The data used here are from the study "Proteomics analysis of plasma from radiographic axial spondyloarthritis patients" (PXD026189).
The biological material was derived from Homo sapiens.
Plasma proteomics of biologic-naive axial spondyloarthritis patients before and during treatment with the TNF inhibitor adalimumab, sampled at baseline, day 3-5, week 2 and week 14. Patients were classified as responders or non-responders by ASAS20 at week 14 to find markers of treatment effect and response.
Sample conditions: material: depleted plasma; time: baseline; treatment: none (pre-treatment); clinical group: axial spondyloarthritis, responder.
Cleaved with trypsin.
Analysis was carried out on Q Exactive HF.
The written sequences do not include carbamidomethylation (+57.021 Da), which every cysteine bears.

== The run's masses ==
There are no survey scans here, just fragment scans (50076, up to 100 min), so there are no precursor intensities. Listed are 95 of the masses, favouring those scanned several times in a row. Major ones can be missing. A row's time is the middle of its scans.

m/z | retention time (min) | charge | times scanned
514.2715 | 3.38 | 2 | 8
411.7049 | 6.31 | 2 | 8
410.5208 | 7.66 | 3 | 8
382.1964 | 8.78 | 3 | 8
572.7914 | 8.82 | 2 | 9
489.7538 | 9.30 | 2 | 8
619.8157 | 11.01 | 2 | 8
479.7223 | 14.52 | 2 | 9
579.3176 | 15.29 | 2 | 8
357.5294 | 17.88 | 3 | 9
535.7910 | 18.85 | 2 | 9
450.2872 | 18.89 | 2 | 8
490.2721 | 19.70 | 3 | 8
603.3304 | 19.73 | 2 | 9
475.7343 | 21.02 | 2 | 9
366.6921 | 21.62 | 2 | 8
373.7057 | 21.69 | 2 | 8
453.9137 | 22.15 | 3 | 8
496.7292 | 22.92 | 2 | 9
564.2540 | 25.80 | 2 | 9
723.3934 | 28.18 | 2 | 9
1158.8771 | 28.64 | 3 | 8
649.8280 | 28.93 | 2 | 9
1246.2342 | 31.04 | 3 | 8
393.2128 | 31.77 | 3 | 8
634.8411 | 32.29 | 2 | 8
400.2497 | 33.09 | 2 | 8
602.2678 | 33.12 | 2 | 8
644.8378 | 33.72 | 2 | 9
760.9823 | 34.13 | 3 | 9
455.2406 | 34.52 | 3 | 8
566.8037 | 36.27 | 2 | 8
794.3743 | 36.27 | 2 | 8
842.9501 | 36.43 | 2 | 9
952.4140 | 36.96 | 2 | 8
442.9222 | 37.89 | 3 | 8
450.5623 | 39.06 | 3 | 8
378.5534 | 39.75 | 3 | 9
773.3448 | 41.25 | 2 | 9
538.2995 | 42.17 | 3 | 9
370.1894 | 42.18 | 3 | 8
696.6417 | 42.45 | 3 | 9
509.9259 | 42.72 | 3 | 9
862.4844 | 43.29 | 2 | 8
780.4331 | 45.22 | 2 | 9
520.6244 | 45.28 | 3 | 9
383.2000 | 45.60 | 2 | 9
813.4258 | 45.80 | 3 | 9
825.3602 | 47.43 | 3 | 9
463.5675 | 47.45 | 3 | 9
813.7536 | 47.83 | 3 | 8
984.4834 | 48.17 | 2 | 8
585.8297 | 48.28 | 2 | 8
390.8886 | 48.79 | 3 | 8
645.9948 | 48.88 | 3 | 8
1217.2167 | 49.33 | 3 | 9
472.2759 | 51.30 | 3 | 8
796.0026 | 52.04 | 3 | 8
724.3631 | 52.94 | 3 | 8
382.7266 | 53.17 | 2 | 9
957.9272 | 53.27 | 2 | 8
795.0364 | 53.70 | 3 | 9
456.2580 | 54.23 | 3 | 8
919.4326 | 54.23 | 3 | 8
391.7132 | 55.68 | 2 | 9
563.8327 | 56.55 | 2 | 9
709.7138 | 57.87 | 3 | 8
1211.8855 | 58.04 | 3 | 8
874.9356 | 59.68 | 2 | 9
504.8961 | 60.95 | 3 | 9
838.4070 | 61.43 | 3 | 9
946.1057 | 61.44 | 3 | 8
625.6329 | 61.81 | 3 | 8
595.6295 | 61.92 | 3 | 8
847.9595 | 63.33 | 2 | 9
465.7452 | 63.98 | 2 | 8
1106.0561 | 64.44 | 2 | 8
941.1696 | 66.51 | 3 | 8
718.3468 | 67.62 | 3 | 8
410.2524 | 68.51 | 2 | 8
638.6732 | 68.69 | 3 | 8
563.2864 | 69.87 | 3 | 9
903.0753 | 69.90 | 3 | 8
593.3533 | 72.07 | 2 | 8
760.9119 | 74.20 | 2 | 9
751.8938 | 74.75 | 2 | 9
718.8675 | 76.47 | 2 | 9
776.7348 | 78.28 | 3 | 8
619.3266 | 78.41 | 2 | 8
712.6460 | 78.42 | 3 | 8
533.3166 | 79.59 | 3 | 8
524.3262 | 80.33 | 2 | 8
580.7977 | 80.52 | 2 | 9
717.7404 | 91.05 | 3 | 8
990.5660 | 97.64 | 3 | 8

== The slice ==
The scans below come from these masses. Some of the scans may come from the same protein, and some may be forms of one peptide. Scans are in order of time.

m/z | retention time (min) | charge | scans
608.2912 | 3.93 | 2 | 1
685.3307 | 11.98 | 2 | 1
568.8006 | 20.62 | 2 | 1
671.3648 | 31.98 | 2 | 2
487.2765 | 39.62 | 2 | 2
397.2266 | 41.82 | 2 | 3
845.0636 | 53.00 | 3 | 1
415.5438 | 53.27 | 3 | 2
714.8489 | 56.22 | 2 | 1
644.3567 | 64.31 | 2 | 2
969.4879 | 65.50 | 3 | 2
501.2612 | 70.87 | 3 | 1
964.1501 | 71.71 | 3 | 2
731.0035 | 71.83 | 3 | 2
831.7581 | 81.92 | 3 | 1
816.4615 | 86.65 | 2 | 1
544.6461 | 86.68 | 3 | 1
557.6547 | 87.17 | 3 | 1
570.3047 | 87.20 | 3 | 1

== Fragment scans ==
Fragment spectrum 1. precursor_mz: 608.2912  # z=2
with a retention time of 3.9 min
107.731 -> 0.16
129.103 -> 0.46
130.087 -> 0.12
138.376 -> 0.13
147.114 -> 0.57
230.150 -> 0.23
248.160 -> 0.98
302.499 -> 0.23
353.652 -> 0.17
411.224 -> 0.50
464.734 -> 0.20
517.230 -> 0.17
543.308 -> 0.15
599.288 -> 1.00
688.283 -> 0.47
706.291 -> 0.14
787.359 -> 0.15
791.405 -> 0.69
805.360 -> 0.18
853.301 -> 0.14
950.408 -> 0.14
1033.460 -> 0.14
Peptide candidates:
* EGTHGSHVYTK: 0.99
Source protein: Pregnancy zone protein (PZP, P20742)
Ions assigned:
147.114 y1 +K
248.160 y2 +T
411.224 y3 +Y
791.405 y7
464.734 y8²⁺ +H
706.291 b7
353.652 b7²⁺
805.360 b8 +V
129.103 y1-H2O
130.087 y1-NH3
230.150 y2-H2O
688.283 b7-H2O
950.408 b9-H2O
599.288 parent-H2O²⁺

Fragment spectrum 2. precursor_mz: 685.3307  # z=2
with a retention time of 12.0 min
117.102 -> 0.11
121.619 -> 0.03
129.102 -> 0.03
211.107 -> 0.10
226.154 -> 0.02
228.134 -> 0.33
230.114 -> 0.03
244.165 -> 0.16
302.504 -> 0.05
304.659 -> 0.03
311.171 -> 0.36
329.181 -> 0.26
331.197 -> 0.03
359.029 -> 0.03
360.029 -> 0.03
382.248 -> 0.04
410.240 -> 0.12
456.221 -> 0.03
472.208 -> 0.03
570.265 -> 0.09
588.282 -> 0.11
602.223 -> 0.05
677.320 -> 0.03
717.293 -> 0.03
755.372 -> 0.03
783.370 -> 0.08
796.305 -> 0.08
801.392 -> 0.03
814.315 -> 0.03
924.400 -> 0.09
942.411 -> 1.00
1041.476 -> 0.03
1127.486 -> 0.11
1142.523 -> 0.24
Peptide candidates:
* VQTVPQTCDGHK: 0.90
Source protein: Pregnancy zone protein (PZP, P20742)
Ions assigned:
456.221 y4
717.293 y6 +TC
942.411 y8 +PQ
1041.476 y9 +V
1142.523 y10 +T
228.134 b2 +VQ
329.181 b3 +T
129.102 y1-H2O
924.400 y8-H2O
211.107 b2-NH3
311.171 b3-H2O
410.240 b4-H2O
230.114 int(QT)
602.223 int(PQTCD)

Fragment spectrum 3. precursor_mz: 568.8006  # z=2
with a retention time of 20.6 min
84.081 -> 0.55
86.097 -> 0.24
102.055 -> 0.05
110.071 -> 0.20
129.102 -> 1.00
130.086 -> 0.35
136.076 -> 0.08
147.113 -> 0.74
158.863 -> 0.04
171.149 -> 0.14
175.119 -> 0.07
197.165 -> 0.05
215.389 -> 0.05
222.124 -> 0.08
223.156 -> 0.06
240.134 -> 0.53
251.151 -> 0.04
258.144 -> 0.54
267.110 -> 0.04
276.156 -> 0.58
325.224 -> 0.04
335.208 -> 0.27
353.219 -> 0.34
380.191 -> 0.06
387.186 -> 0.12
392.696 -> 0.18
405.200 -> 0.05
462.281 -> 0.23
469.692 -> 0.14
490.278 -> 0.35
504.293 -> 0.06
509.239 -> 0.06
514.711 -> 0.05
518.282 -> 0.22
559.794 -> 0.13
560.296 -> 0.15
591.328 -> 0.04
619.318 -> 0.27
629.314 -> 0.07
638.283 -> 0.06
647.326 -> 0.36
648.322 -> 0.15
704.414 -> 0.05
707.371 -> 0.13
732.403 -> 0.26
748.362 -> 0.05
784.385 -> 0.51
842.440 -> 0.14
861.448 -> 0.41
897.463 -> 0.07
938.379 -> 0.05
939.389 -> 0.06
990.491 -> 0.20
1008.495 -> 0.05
Peptide candidates:
* LKQ[Ammonia-loss]HLEEEK: 0.65
* LKQ[Ammonia-loss]HELEEK: 0.05
* something else: 0.30
Source protein: Cell cycle progression protein 1 (CCPG1, Q9ULG6), if the peptide is right
Ions assigned (first sequence):
147.113 y1 +K
276.156 y2 +E
405.200 y3 +E
647.326 y5 +LE
784.385 y6 +H
392.696 y6²⁺
353.219 b3 +LKQ[Ammonia-loss]
490.278 b4 +H
732.403 b6 +LE
861.448 b7 +E
990.491 b8 +E
129.102 y1-H2O
130.086 y1-NH3
258.144 y2-H2O
387.186 y3-H2O
629.314 y5-H2O
335.208 b3-H2O
325.224 a3
462.281 a4
704.414 a6
559.794 parent-H2O²⁺
223.156 int(HL-CO)
240.134 int(KQ[Ammonia-loss])
251.151 int(HL)
380.191 int(HLE)
509.239 int(HLEE)
84.081 imm. K-NH3
86.097 imm. L/I
102.055 imm. E
110.071 imm. H
560.296 parent-H2O²⁺ isotope

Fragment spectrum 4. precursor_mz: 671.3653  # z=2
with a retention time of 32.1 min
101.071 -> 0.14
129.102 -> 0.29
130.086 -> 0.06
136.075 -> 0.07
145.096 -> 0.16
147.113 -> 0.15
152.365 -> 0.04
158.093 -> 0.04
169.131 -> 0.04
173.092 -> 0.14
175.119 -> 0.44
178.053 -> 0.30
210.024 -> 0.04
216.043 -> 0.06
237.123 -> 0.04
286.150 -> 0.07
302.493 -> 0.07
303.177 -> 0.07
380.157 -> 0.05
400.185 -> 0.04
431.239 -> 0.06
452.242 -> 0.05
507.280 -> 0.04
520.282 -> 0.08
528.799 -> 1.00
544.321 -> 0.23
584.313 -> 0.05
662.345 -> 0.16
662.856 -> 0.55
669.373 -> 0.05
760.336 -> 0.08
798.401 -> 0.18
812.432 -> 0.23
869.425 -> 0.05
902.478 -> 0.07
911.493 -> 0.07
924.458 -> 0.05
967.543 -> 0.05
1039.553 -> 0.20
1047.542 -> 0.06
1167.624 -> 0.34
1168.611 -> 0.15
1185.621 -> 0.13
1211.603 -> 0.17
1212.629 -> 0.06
Peptide candidates:
* IGDNLRELQQR: 0.99
Source protein: Apolipoprotein A-IV (APOA4, P06727)
Ions assigned:
175.119 y1 +R
303.177 y2 +Q
431.239 y3 +Q
544.321 y4 +L
528.799 y8²⁺
400.185 b4
669.373 b6 +LR
798.401 b7 +E
911.493 b8 +L
1039.553 b9 +Q
520.282 b9²⁺
1167.624 b10 +Q
584.313 b10²⁺
158.093 y1-NH3
286.150 y2-NH3
812.432 y6-NH3
1211.603 y10-NH3
662.856 parent-NH3²⁺
101.071 imm. Q

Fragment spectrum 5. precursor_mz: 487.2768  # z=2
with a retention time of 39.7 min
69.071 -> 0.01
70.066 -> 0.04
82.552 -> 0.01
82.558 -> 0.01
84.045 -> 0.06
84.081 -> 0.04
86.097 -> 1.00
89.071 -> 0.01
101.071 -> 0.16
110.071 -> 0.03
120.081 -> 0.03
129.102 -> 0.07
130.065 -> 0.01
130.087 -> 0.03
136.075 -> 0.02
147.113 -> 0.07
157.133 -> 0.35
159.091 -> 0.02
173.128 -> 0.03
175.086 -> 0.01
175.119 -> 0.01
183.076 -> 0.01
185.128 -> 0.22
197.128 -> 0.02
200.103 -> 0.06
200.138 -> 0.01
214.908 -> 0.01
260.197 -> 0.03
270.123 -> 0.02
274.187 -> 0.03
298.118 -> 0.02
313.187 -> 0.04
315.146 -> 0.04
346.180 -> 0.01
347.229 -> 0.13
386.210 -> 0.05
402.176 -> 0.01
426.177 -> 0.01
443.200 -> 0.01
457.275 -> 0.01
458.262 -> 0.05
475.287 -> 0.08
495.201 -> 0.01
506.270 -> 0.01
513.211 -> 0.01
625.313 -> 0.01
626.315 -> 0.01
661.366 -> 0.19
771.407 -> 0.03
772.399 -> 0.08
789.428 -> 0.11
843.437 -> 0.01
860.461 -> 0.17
Peptide candidates:
* IAQWQSLK: 0.99
Source protein: Pregnancy zone protein (PZP, P20742)
Ions assigned:
147.113 y1 +K
260.197 y2 +L
347.229 y3 +S
475.287 y4 +Q
661.366 y5 +W
789.428 y6 +Q
860.461 y7 +A
185.128 b2 +IA
313.187 b3 +Q
129.102 y1-H2O
130.087 y1-NH3
457.275 y4-H2O
458.262 y4-NH3
772.399 y6-NH3
386.210 y6-H2O²⁺
843.437 y7-NH3
157.133 a2
200.103 int(AQ)
315.146 int(QW)
402.176 int(WQS)
84.045 imm. Q-NH3
84.081 imm. K-NH3
86.097 imm. L/I
101.071 imm. Q
159.091 imm. W

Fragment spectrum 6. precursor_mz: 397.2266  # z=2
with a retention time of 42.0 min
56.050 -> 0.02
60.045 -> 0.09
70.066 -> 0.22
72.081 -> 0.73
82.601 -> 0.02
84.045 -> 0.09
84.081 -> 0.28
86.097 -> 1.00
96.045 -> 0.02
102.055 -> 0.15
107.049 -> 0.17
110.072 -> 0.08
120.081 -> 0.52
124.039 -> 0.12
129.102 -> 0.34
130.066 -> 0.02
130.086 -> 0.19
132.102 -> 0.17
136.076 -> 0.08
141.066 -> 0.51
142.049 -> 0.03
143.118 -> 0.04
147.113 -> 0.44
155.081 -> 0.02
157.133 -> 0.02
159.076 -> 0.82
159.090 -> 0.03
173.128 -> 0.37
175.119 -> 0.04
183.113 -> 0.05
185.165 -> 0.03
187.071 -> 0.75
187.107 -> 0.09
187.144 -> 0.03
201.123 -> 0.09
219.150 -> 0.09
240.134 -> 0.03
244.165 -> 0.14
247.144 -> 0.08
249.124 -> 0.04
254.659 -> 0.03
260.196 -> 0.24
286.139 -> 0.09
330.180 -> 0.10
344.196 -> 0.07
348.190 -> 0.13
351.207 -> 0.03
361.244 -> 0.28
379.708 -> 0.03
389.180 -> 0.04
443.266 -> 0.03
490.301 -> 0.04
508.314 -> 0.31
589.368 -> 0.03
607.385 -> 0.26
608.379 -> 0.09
Peptide candidates:
* GEVFTLK: 0.98
Source protein: Pregnancy zone protein (PZP, P20742)
Ions assigned:
147.113 y1 +K
260.196 y2 +L
361.244 y3 +T
508.314 y4 +F
254.659 y4²⁺
607.385 y5 +V
187.071 b2 +GE
286.139 b3 +V
129.102 y1-H2O
130.086 y1-NH3
490.301 y4-H2O
589.368 y5-H2O
159.076 a2
219.150 int(VF-CO)
247.144 int(VF)
249.124 int(FT)
330.180 int(VFT-H2O)
348.190 int(VFT)
72.081 imm. V
84.045 imm. E-H2O
84.081 imm. K-NH3
86.097 imm. L/I
102.055 imm. E
120.081 imm. F

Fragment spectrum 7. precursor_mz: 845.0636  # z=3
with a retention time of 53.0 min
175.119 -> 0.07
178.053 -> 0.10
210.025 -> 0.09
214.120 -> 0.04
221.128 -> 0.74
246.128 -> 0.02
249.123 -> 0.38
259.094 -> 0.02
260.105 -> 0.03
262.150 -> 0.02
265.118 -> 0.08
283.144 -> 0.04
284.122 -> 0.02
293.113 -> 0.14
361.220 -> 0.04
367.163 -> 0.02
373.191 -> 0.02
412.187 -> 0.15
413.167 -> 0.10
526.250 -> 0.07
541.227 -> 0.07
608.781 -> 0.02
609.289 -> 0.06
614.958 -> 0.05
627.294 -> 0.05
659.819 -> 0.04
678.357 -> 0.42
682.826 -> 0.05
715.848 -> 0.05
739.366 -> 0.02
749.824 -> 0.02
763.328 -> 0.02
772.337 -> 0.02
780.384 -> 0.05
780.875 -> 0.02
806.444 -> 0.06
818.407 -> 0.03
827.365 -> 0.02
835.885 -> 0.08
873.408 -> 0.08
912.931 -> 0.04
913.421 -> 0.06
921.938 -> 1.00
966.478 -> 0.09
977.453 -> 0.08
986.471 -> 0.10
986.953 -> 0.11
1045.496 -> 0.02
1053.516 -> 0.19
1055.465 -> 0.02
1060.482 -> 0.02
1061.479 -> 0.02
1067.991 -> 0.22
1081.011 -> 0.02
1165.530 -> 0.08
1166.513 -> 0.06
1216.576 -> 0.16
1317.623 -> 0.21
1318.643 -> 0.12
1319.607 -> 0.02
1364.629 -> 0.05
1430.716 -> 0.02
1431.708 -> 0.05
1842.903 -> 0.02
Peptide candidates: no reliable match

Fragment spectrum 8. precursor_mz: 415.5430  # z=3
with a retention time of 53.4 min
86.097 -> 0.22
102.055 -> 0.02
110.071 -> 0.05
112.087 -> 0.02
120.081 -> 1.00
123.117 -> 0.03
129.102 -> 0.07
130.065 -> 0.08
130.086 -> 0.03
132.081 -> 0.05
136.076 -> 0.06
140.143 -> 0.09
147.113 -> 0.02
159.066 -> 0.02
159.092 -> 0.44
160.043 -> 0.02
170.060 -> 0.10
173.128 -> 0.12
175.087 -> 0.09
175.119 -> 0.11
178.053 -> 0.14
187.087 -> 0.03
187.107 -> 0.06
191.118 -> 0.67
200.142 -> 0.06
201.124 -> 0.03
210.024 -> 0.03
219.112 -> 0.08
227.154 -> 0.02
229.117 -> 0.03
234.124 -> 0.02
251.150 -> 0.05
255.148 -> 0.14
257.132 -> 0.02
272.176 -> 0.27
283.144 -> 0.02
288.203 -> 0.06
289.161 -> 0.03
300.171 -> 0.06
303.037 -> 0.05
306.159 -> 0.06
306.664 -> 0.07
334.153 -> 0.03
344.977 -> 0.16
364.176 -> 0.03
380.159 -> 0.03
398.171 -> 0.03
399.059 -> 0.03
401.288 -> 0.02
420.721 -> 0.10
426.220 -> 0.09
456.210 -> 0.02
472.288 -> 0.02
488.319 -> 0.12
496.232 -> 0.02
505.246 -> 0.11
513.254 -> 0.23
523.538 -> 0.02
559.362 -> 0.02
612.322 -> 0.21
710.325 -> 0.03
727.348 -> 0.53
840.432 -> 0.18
Peptide candidates:
* AFWLDVSHNR: 0.99
Source protein: Insulin-like growth factor-binding protein complex acid labile subunit (IGFALS, P35858)
Ions assigned:
175.119 y1 +R
289.161 y2 +N
426.220 y3 +H
513.254 y4 +S
257.132 y4²⁺
612.322 y5 +V
306.664 y5²⁺
727.348 y6 +D
364.176 y6²⁺
840.432 y7 +L
420.721 y7²⁺
219.112 b2 +AF
496.232 y4-NH3
710.325 y6-NH3
505.246 y8-NH3²⁺
191.118 a2
187.107 int(VS)
201.124 int(LD-CO)
229.117 int(LD)
272.176 int(WL-CO)
300.171 int(WL)
306.159 int(FW-CO)
334.153 int(FW)
86.097 imm. L/I
110.071 imm. H
112.087 imm. R-NH3
120.081 imm. F
159.092 imm. W

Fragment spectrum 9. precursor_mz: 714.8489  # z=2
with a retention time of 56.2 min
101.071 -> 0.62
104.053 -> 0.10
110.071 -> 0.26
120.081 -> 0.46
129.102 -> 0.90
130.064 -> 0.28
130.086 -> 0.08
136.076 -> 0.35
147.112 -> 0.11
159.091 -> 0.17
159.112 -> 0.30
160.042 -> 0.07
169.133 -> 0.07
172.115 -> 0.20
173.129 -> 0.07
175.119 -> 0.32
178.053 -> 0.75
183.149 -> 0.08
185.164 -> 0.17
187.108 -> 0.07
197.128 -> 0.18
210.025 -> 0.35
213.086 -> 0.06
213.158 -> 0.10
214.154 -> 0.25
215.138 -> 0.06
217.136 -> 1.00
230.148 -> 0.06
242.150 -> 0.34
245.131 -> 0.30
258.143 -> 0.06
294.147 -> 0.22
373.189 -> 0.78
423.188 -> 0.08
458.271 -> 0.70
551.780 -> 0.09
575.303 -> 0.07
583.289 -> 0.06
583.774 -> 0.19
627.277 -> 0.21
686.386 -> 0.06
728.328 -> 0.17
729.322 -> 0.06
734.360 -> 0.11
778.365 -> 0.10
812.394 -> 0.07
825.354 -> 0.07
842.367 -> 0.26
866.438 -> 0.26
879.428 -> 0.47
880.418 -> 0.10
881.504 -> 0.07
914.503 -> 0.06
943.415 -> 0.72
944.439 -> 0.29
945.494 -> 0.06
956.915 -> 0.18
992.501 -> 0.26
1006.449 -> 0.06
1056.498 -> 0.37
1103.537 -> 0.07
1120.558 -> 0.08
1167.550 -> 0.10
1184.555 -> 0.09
Peptide candidates:
* MLQITNTGFEM[Oxidation]K: 0.99
Source protein: Pregnancy zone protein (PZP, P20742)
Ions assigned:
147.112 y1 +K
294.147 y2 +M[Oxidation]
423.188 y3 +E
627.277 y5 +GF
728.328 y6 +T
842.367 y7 +N
943.415 y8 +T
1056.498 y9 +I
1184.555 y10 +Q
245.131 b2 +ML
373.189 b3 +Q
129.102 y1-H2O
130.086 y1-NH3
230.148 y2-CH4SO
778.365 y7-CH4SO
992.501 y9-CH4SO
1120.558 y10-CH4SO
583.774 y10-H2O²⁺
217.136 a2
101.071 imm. Q
104.053 imm. M
120.081 imm. F

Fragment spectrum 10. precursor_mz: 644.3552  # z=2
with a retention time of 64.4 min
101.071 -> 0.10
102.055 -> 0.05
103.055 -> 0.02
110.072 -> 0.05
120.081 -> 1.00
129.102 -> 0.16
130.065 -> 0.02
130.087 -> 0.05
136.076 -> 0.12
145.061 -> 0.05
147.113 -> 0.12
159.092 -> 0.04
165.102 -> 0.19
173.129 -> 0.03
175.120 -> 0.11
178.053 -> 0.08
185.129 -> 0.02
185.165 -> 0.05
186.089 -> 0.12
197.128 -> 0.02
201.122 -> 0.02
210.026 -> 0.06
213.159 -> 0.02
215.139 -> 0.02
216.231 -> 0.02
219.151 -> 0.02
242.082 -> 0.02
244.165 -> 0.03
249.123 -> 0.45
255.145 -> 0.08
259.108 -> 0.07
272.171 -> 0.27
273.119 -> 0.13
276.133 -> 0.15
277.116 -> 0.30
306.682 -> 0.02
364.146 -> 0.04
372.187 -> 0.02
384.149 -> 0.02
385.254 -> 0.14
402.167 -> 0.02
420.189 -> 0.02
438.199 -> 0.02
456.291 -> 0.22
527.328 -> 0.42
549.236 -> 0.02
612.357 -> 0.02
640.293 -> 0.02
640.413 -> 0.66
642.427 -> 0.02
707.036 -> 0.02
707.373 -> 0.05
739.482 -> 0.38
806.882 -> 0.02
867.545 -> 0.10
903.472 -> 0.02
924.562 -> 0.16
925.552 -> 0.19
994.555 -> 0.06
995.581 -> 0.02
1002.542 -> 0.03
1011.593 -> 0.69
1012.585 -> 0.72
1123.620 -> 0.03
Peptide candidates: unassigned

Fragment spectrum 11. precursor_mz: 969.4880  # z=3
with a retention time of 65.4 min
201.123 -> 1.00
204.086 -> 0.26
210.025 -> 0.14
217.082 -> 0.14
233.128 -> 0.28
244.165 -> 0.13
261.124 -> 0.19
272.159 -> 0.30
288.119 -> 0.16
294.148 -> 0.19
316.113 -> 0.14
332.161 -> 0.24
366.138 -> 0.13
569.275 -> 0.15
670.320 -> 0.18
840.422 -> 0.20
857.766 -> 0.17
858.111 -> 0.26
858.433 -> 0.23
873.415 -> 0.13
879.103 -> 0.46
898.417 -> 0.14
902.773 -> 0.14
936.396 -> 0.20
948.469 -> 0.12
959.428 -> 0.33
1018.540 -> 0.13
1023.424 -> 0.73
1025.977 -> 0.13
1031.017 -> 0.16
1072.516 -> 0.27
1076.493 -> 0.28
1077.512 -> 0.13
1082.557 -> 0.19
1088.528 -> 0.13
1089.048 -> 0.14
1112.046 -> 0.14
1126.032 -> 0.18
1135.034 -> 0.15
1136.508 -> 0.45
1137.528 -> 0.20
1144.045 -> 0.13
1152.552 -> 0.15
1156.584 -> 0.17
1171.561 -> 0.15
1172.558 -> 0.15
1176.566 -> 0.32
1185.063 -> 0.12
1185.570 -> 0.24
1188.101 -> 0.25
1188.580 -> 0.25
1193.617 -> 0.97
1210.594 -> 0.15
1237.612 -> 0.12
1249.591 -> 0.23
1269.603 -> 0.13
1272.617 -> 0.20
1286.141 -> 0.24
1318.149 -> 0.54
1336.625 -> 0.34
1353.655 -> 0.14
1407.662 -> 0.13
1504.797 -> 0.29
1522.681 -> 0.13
Peptide candidates:
* SLAPYAQDTQEKLNHQLEGLTFQM[Oxidation]K: 0.99
Source protein: Apolipoprotein A-IV (APOA4, P06727)
Ions assigned:
294.148 y2 +M[Oxidation]K
569.275 y4 +FQ
670.320 y5 +T
840.422 y7 +GL
1082.557 y9 +LE
1210.594 y10 +Q
1031.017 y17²⁺
1088.528 y18²⁺ +D
1152.552 y19²⁺ +Q
1188.101 y20²⁺ +A
1269.603 y21²⁺ +Y
1318.149 y22²⁺ +P
1353.655 y23²⁺ +A
902.773 y23³⁺
201.123 b2 +SL
272.159 b3 +A
1144.045 y19-NH3²⁺
1237.612 y21-CH4SO²⁺
1286.141 y22-CH4SO²⁺
244.165 a3
332.161 int(APY)

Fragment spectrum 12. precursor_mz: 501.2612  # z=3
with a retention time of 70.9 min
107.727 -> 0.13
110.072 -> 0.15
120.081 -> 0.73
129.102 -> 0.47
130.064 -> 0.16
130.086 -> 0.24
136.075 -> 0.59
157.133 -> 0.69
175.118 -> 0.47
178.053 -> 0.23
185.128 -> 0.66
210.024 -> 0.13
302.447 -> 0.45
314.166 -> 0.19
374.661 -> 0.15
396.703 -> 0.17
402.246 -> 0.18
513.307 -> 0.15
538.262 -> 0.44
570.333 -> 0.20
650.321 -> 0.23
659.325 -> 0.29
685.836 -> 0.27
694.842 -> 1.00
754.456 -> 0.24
Peptide candidates:
* LAELPADALGPLQR, carrying a calcium ion in place of two protons (+37.947 Da) at an undetermined site: 0.90
Source protein: Insulin-like growth factor-binding protein complex acid labile subunit (IGFALS, P35858)
Ions assigned:
175.118 y1 +R
513.307 y4 +PLQ
570.333 y5 +G
754.456 y7 +AL
538.262 y10²⁺ +PAD[Cation:Ca]
659.325 y12²⁺ +EL
694.842 y13²⁺ +A
185.128 b2 +LA
314.166 b3 +E
650.321 y12-H2O²⁺
685.836 y13-H2O²⁺
157.133 a2

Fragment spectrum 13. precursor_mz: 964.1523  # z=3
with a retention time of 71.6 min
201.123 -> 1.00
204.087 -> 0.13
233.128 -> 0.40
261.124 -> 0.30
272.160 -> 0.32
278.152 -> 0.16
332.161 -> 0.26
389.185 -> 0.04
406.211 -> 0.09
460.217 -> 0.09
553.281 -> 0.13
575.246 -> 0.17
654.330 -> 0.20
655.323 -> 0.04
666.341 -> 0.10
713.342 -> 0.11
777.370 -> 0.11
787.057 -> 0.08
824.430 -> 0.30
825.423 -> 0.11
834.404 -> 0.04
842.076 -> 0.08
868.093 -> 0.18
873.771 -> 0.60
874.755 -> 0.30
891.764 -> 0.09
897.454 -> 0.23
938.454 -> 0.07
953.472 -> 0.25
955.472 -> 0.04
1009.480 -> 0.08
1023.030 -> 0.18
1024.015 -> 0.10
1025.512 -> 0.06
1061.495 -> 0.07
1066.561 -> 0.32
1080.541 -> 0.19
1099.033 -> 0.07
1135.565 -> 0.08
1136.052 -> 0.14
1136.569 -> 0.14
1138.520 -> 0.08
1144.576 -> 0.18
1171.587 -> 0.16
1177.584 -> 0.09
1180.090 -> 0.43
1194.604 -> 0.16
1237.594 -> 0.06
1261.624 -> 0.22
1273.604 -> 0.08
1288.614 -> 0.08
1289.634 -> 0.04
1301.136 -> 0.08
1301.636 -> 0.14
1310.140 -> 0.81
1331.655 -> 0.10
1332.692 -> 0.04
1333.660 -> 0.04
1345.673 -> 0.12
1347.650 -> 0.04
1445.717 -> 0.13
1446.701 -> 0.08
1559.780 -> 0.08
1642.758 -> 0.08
Compared with scan 11, this peptide measures about 16.01 Da lighter. The peaks in common include scan 11's b2 and b3. Shifted by that mass, divided by the ion's charge: scan 11's y4 to 553.281, y7 to 824.430, y9 to 1066.561, y10 to 1194.604, y17²⁺ to 1023.030.
Peptide candidates:
* SLAPYAQDTQEKLNHQLEGLTFQMK: 0.99
Source protein: Apolipoprotein A-IV (APOA4, P06727)
Ions assigned:
278.152 y2 +MK
406.211 y3 +Q
553.281 y4 +F
654.330 y5 +T
824.430 y7 +GL
953.472 y8 +E
1066.561 y9 +L
1194.604 y10 +Q
1331.655 y11 +H
666.341 y11²⁺
1023.030 y17²⁺
1080.541 y18²⁺ +D
1144.576 y19²⁺ +Q
1180.090 y20²⁺ +A
1261.624 y21²⁺ +Y
1310.140 y22²⁺ +P
873.771 y22³⁺
1345.673 y23²⁺ +A
201.123 b2 +SL
272.160 b3 +A
1445.717 b13
1559.780 b14 +N
261.124 y2-NH3
389.185 y3-NH3
1177.584 y10-NH3
1135.565 y19-H2O²⁺
1136.052 y19-NH3²⁺
1171.587 y20-NH3²⁺
1301.136 y22-H2O²⁺
1301.636 y22-NH3²⁺
1025.512 b18-NH3²⁺
332.161 int(APY)
460.217 int(PYAQ)
575.246 int(PYAQD)

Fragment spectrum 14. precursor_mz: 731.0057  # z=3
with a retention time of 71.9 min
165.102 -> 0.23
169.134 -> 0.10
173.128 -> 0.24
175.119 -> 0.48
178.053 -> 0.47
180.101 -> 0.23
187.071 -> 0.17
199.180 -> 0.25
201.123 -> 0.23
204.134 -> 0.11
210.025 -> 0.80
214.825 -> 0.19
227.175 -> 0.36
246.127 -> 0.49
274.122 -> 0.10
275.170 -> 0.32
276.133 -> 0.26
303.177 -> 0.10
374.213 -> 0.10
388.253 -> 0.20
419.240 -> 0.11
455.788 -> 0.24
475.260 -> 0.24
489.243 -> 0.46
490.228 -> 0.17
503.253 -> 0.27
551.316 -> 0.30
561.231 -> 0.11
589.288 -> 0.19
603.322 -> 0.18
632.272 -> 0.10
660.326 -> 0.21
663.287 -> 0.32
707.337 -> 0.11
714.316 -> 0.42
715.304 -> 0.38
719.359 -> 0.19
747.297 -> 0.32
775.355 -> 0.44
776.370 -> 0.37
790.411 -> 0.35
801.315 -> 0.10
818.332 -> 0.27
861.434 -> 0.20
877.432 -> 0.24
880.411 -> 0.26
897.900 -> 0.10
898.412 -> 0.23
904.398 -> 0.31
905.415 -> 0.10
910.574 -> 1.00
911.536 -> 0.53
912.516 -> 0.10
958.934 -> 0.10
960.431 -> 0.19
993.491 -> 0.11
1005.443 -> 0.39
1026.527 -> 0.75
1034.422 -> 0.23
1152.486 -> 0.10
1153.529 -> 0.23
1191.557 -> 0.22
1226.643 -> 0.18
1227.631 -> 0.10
Peptide candidates:
* IM[Oxidation]NGEADAM[Oxidation]SLDGGFVYIAGK: 0.99
Source protein: Serotransferrin (TF, P02787)
Ions assigned:
204.134 y2 +GK
275.170 y3 +A
388.253 y4 +I
551.316 y5 +Y
1026.527 y10
1226.643 y12 +SL
880.411 y17²⁺
561.231 b5
632.272 b6 +A
747.297 b7 +D
818.332 b8 +A
801.315 b8-NH3

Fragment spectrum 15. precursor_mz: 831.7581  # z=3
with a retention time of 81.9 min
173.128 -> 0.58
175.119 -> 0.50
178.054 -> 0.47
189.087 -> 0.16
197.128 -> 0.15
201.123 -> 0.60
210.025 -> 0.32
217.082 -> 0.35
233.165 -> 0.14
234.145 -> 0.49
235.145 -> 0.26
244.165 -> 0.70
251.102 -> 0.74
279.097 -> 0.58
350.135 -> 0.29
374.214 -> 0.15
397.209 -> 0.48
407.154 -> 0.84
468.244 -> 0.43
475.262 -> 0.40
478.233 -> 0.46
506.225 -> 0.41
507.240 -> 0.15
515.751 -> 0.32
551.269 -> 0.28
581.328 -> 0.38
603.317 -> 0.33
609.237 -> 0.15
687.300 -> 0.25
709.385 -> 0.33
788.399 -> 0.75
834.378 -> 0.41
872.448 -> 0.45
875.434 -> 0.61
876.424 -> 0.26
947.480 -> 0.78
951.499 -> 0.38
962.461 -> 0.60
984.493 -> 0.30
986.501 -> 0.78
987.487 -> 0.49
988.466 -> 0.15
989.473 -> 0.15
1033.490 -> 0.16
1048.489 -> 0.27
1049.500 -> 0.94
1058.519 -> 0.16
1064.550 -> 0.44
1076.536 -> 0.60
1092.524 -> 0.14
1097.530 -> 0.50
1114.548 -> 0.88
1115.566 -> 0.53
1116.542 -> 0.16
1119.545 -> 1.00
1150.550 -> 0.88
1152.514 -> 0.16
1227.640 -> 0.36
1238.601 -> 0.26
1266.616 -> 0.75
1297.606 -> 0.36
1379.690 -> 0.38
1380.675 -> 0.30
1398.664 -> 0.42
Peptide candidates:
* NTGREEFLTAFLQNYQLAYSK: 0.90
Source protein: IgGFc-binding protein (FCGBP, Q9Y6R7)
Ions assigned:
234.145 y2 +SK
397.209 y3 +Y
468.244 y4 +A
581.328 y5 +L
709.385 y6 +Q
872.448 y7 +Y
986.501 y8 +N
1114.548 y9 +Q
1227.640 y10 +L
687.300 b6
834.378 b7 +F
1048.489 b9 +LT
1119.545 b10 +A
1266.616 b11 +F
1379.690 b12 +L
1097.530 y9-NH3
515.751 b9-H2O²⁺
551.269 b10-H2O²⁺

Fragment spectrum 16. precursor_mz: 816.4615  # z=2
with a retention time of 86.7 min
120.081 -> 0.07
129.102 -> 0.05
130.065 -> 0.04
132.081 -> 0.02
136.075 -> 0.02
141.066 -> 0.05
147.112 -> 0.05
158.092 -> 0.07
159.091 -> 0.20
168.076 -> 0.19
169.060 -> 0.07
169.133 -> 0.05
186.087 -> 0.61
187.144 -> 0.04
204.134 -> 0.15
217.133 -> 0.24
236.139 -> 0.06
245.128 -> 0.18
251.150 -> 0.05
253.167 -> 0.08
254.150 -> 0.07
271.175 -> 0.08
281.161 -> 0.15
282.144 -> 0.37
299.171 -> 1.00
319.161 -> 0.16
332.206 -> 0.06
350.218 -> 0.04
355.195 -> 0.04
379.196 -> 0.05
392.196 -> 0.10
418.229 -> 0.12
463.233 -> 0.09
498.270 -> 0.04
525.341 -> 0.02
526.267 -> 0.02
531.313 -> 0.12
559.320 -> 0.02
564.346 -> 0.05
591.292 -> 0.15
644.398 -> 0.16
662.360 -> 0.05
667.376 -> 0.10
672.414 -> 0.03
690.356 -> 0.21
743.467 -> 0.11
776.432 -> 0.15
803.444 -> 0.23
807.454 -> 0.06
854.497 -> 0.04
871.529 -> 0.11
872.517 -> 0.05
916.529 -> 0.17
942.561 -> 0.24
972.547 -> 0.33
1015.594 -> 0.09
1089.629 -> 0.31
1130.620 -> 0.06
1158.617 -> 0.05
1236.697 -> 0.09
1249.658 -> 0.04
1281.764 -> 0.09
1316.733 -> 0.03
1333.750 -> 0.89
Peptide candidates:
* QGIPFFAQVLLVDGK: 0.99
Source protein: Pregnancy zone protein (PZP, P20742)
Ions assigned:
147.112 y1 +K
204.134 y2 +G
319.161 y3 +D
418.229 y4 +V
531.313 y5 +L
644.398 y6 +L
743.467 y7 +V
871.529 y8 +Q
942.561 y9 +A
1089.629 y10 +F
1236.697 y11 +F
1333.750 y12 +P
667.376 y12²⁺
186.087 b2 +QG
299.171 b3 +I
690.356 b6 +PFF
129.102 y1-H2O
854.497 y8-NH3
1316.733 y12-NH3
168.076 b2-H2O
169.060 b2-NH3
281.161 b3-H2O
282.144 b3-NH3
379.196 b4-NH3
526.267 b5-NH3
158.092 a2
271.175 a3
807.454 parent-H2O²⁺
217.133 int(PF-CO)
245.128 int(PF)
392.196 int(PFF)
463.233 int(PFFA)
591.292 int(PFFAQ)
120.081 imm. F

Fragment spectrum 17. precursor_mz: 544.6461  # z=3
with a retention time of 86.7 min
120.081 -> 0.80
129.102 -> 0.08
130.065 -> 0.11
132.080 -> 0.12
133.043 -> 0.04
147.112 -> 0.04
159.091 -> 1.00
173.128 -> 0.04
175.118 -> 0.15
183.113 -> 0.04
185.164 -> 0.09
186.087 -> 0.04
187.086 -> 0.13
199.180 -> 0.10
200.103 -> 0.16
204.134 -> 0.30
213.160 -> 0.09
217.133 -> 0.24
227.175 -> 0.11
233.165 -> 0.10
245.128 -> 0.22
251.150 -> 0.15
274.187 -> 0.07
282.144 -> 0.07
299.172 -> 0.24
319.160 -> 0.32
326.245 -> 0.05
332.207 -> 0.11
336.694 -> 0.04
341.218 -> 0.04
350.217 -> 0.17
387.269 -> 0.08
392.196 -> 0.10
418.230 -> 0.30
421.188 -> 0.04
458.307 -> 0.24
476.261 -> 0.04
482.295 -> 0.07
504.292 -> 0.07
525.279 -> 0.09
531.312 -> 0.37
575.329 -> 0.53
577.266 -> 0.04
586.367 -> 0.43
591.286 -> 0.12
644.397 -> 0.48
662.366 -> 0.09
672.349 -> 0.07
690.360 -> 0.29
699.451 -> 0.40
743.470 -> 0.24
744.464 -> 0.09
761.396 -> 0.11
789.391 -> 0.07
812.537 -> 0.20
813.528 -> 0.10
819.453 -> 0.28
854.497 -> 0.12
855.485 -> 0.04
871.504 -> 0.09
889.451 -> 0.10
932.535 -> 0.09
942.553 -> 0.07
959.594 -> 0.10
The same neutral mass as scan 16, at another charge and at about the same time. The peaks in common include that scan's y1, y2, y3, y4, y5, y6, y7 and y9.
Peptide candidates:
* QGIPFFAQVLLVDGK: 0.99
Source protein: Pregnancy zone protein (PZP, P20742)
Ions assigned:
147.112 y1 +K
204.134 y2 +G
319.160 y3 +D
418.230 y4 +V
531.312 y5 +L
644.397 y6 +L
743.470 y7 +V
942.553 y9 +AQ
186.087 b2 +QG
299.172 b3 +I
690.360 b6 +PFF
761.396 b7 +A
889.451 b8 +Q
129.102 y1-H2O
854.497 y8-NH3
282.144 b3-NH3
525.279 b5-H2O
672.349 b6-H2O
662.366 a6
326.245 int(VLL)
341.218 int(QVL)
392.196 int(PFF)
120.081 imm. F
Probably mixed in: HLVPGAPFLLQALVR [z=3] - y1 175.118, b2 251.150, y2 274.187, b3 350.217, y3 387.269, y4 458.307, b5 504.292, b6 575.329, y5 586.367, y6 699.451, y7 812.537, b8 819.453, b9 932.535

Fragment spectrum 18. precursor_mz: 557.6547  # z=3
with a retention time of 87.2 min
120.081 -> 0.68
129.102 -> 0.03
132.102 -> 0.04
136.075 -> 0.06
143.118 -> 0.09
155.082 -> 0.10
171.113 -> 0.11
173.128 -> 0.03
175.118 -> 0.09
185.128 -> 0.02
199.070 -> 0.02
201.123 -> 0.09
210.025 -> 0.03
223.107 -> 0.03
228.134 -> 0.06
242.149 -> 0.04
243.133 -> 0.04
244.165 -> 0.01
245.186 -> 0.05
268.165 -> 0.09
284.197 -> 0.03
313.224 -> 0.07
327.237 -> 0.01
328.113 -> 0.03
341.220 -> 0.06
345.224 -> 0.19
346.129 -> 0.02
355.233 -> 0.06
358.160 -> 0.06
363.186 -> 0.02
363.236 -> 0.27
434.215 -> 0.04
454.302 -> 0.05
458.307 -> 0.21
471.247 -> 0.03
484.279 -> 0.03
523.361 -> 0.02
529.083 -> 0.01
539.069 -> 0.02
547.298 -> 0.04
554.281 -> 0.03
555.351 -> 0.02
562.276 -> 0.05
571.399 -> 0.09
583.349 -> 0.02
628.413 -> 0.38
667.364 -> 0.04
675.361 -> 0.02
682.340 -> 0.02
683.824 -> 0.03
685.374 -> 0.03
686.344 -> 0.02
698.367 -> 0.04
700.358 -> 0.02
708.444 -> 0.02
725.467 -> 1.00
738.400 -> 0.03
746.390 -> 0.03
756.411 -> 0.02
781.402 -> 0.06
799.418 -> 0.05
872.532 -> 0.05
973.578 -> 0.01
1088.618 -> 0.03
Peptide candidates:
* VAGLLEDTFPGLLGLR: 0.99
Source protein: Insulin-like growth factor-binding protein complex acid labile subunit (IGFALS, P35858)
Ions assigned:
175.118 y1 +R
345.224 y3 +GL
458.307 y4 +L
571.399 y5 +L
628.413 y6 +G
725.467 y7 +P
363.236 y7²⁺
872.532 y8 +F
973.578 y9 +T
1088.618 y10 +D
171.113 b2 +VA
228.134 b3 +G
341.220 b4 +L
454.302 b5 +L
583.349 b6 +E
698.367 b7 +D
799.418 b8 +T
708.444 y7-NH3
781.402 b8-H2O
143.118 a2
313.224 a4
555.351 a6
155.082 int(PG)
242.149 int(AGL)
243.133 int(LE)
268.165 int(PGL)
284.197 int(GLL)
355.233 int(AGLL)
358.160 int(LED)
471.247 int(LLED)
120.081 imm. F

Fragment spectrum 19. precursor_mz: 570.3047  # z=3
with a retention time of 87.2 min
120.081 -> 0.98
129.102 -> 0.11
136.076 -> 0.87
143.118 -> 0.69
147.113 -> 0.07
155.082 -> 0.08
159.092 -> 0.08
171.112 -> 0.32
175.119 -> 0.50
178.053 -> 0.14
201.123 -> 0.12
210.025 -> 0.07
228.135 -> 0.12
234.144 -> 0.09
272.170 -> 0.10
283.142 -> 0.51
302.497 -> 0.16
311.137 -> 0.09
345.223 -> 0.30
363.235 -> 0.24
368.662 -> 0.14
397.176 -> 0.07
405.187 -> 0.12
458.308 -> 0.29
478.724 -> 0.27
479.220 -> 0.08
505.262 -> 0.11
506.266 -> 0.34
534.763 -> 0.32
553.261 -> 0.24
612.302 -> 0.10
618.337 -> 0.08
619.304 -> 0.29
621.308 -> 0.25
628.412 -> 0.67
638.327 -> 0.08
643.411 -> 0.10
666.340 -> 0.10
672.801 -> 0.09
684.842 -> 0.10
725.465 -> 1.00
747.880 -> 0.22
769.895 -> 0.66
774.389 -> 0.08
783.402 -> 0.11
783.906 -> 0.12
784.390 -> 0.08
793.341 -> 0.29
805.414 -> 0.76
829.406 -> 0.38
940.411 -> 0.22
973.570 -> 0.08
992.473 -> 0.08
Compared with scan 18, this peptide measures about 37.95 Da heavier. The peaks in common include scan 18's b3, y1, y3, y4, y6, y7, y7²⁺ and y9. Moved by the same mass: that scan's b6 to 621.308.
Peptide candidates:
* VAGLLEDTFPGLLGLR plus a potassium ion in place of a proton (+37.956 Da), site not determined: 0.90
Source protein: Insulin-like growth factor-binding protein complex acid labile subunit (IGFALS, P35858)
Ions assigned:
175.119 y1 +R
345.223 y3 +GL
458.308 y4 +L
628.412 y6 +GL
725.465 y7 +P
363.235 y7²⁺
973.570 y9 +TF
684.842 y12²⁺ +LE[Cation:K]D
769.895 y14²⁺ +GL
805.414 y15²⁺ +A
171.112 b2 +VA
228.135 b3 +G
621.308 b6 +LLE[Cation:K]
619.304 y11-H2O²⁺
143.118 a2
155.082 int(PG)
120.081 imm. F

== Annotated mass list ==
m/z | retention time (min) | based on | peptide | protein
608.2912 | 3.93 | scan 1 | EGTHGSHVYTK | PZP
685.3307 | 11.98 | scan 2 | VQTVPQTCDGHK | PZP
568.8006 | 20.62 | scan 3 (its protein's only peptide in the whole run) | LKQ[Ammonia-loss]HLEEEK (uncertain) | CCPG1, if the peptide is right (rests on one peptide)
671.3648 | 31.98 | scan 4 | IGDNLRELQQR | APOA4
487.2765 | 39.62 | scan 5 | IAQWQSLK | PZP
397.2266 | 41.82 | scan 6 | GEVFTLK | PZP
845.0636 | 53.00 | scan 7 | unknown | -
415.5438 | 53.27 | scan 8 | AFWLDVSHNR | IGFALS
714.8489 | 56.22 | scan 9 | MLQITNTGFEM[Oxidation]K | PZP
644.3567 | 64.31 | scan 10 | unknown | -
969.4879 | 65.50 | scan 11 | SLAPYAQDTQEKLNHQLEGLTFQM[Oxidation]K | APOA4
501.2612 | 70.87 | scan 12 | LAELPADALGPLQR with a calcium ion in place of two protons (+37.947 Da) (unlocalised) | IGFALS
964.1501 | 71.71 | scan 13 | SLAPYAQDTQEKLNHQLEGLTFQMK | APOA4
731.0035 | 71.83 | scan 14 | IM[Oxidation]NGEADAM[Oxidation]SLDGGFVYIAGK | TF
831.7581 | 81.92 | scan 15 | NTGREEFLTAFLQNYQLAYSK | FCGBP
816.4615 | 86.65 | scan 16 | QGIPFFAQVLLVDGK | PZP
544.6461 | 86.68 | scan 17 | QGIPFFAQVLLVDGK | PZP
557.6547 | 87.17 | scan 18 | VAGLLEDTFPGLLGLR | IGFALS
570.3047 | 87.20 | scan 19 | VAGLLEDTFPGLLGLR + a potassium ion in place of a proton (+37.956 Da) (site open) | IGFALS

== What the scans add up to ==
- Scans 1, 2, 5, 6, 9, 16 and 17: 6 peptides of Pregnancy zone protein (PZP, P20742). These scans cover residues 174-181, 304-315, 357-371, 811-817, 1143-1153 and 1351-1362 of its 1482 residues.
- Scans 4, 11 and 13: 2 peptides of Apolipoprotein A-IV (APOA4, P06727). These scans cover residues 124-134 and 222-246 of its 396 residues.
- Scans 8, 12, 18 and 19: 3 peptides of Insulin-like growth factor-binding protein complex acid labile subunit (IGFALS, P35858). These scans cover residues 278-293 and 470-493 of its 605 residues.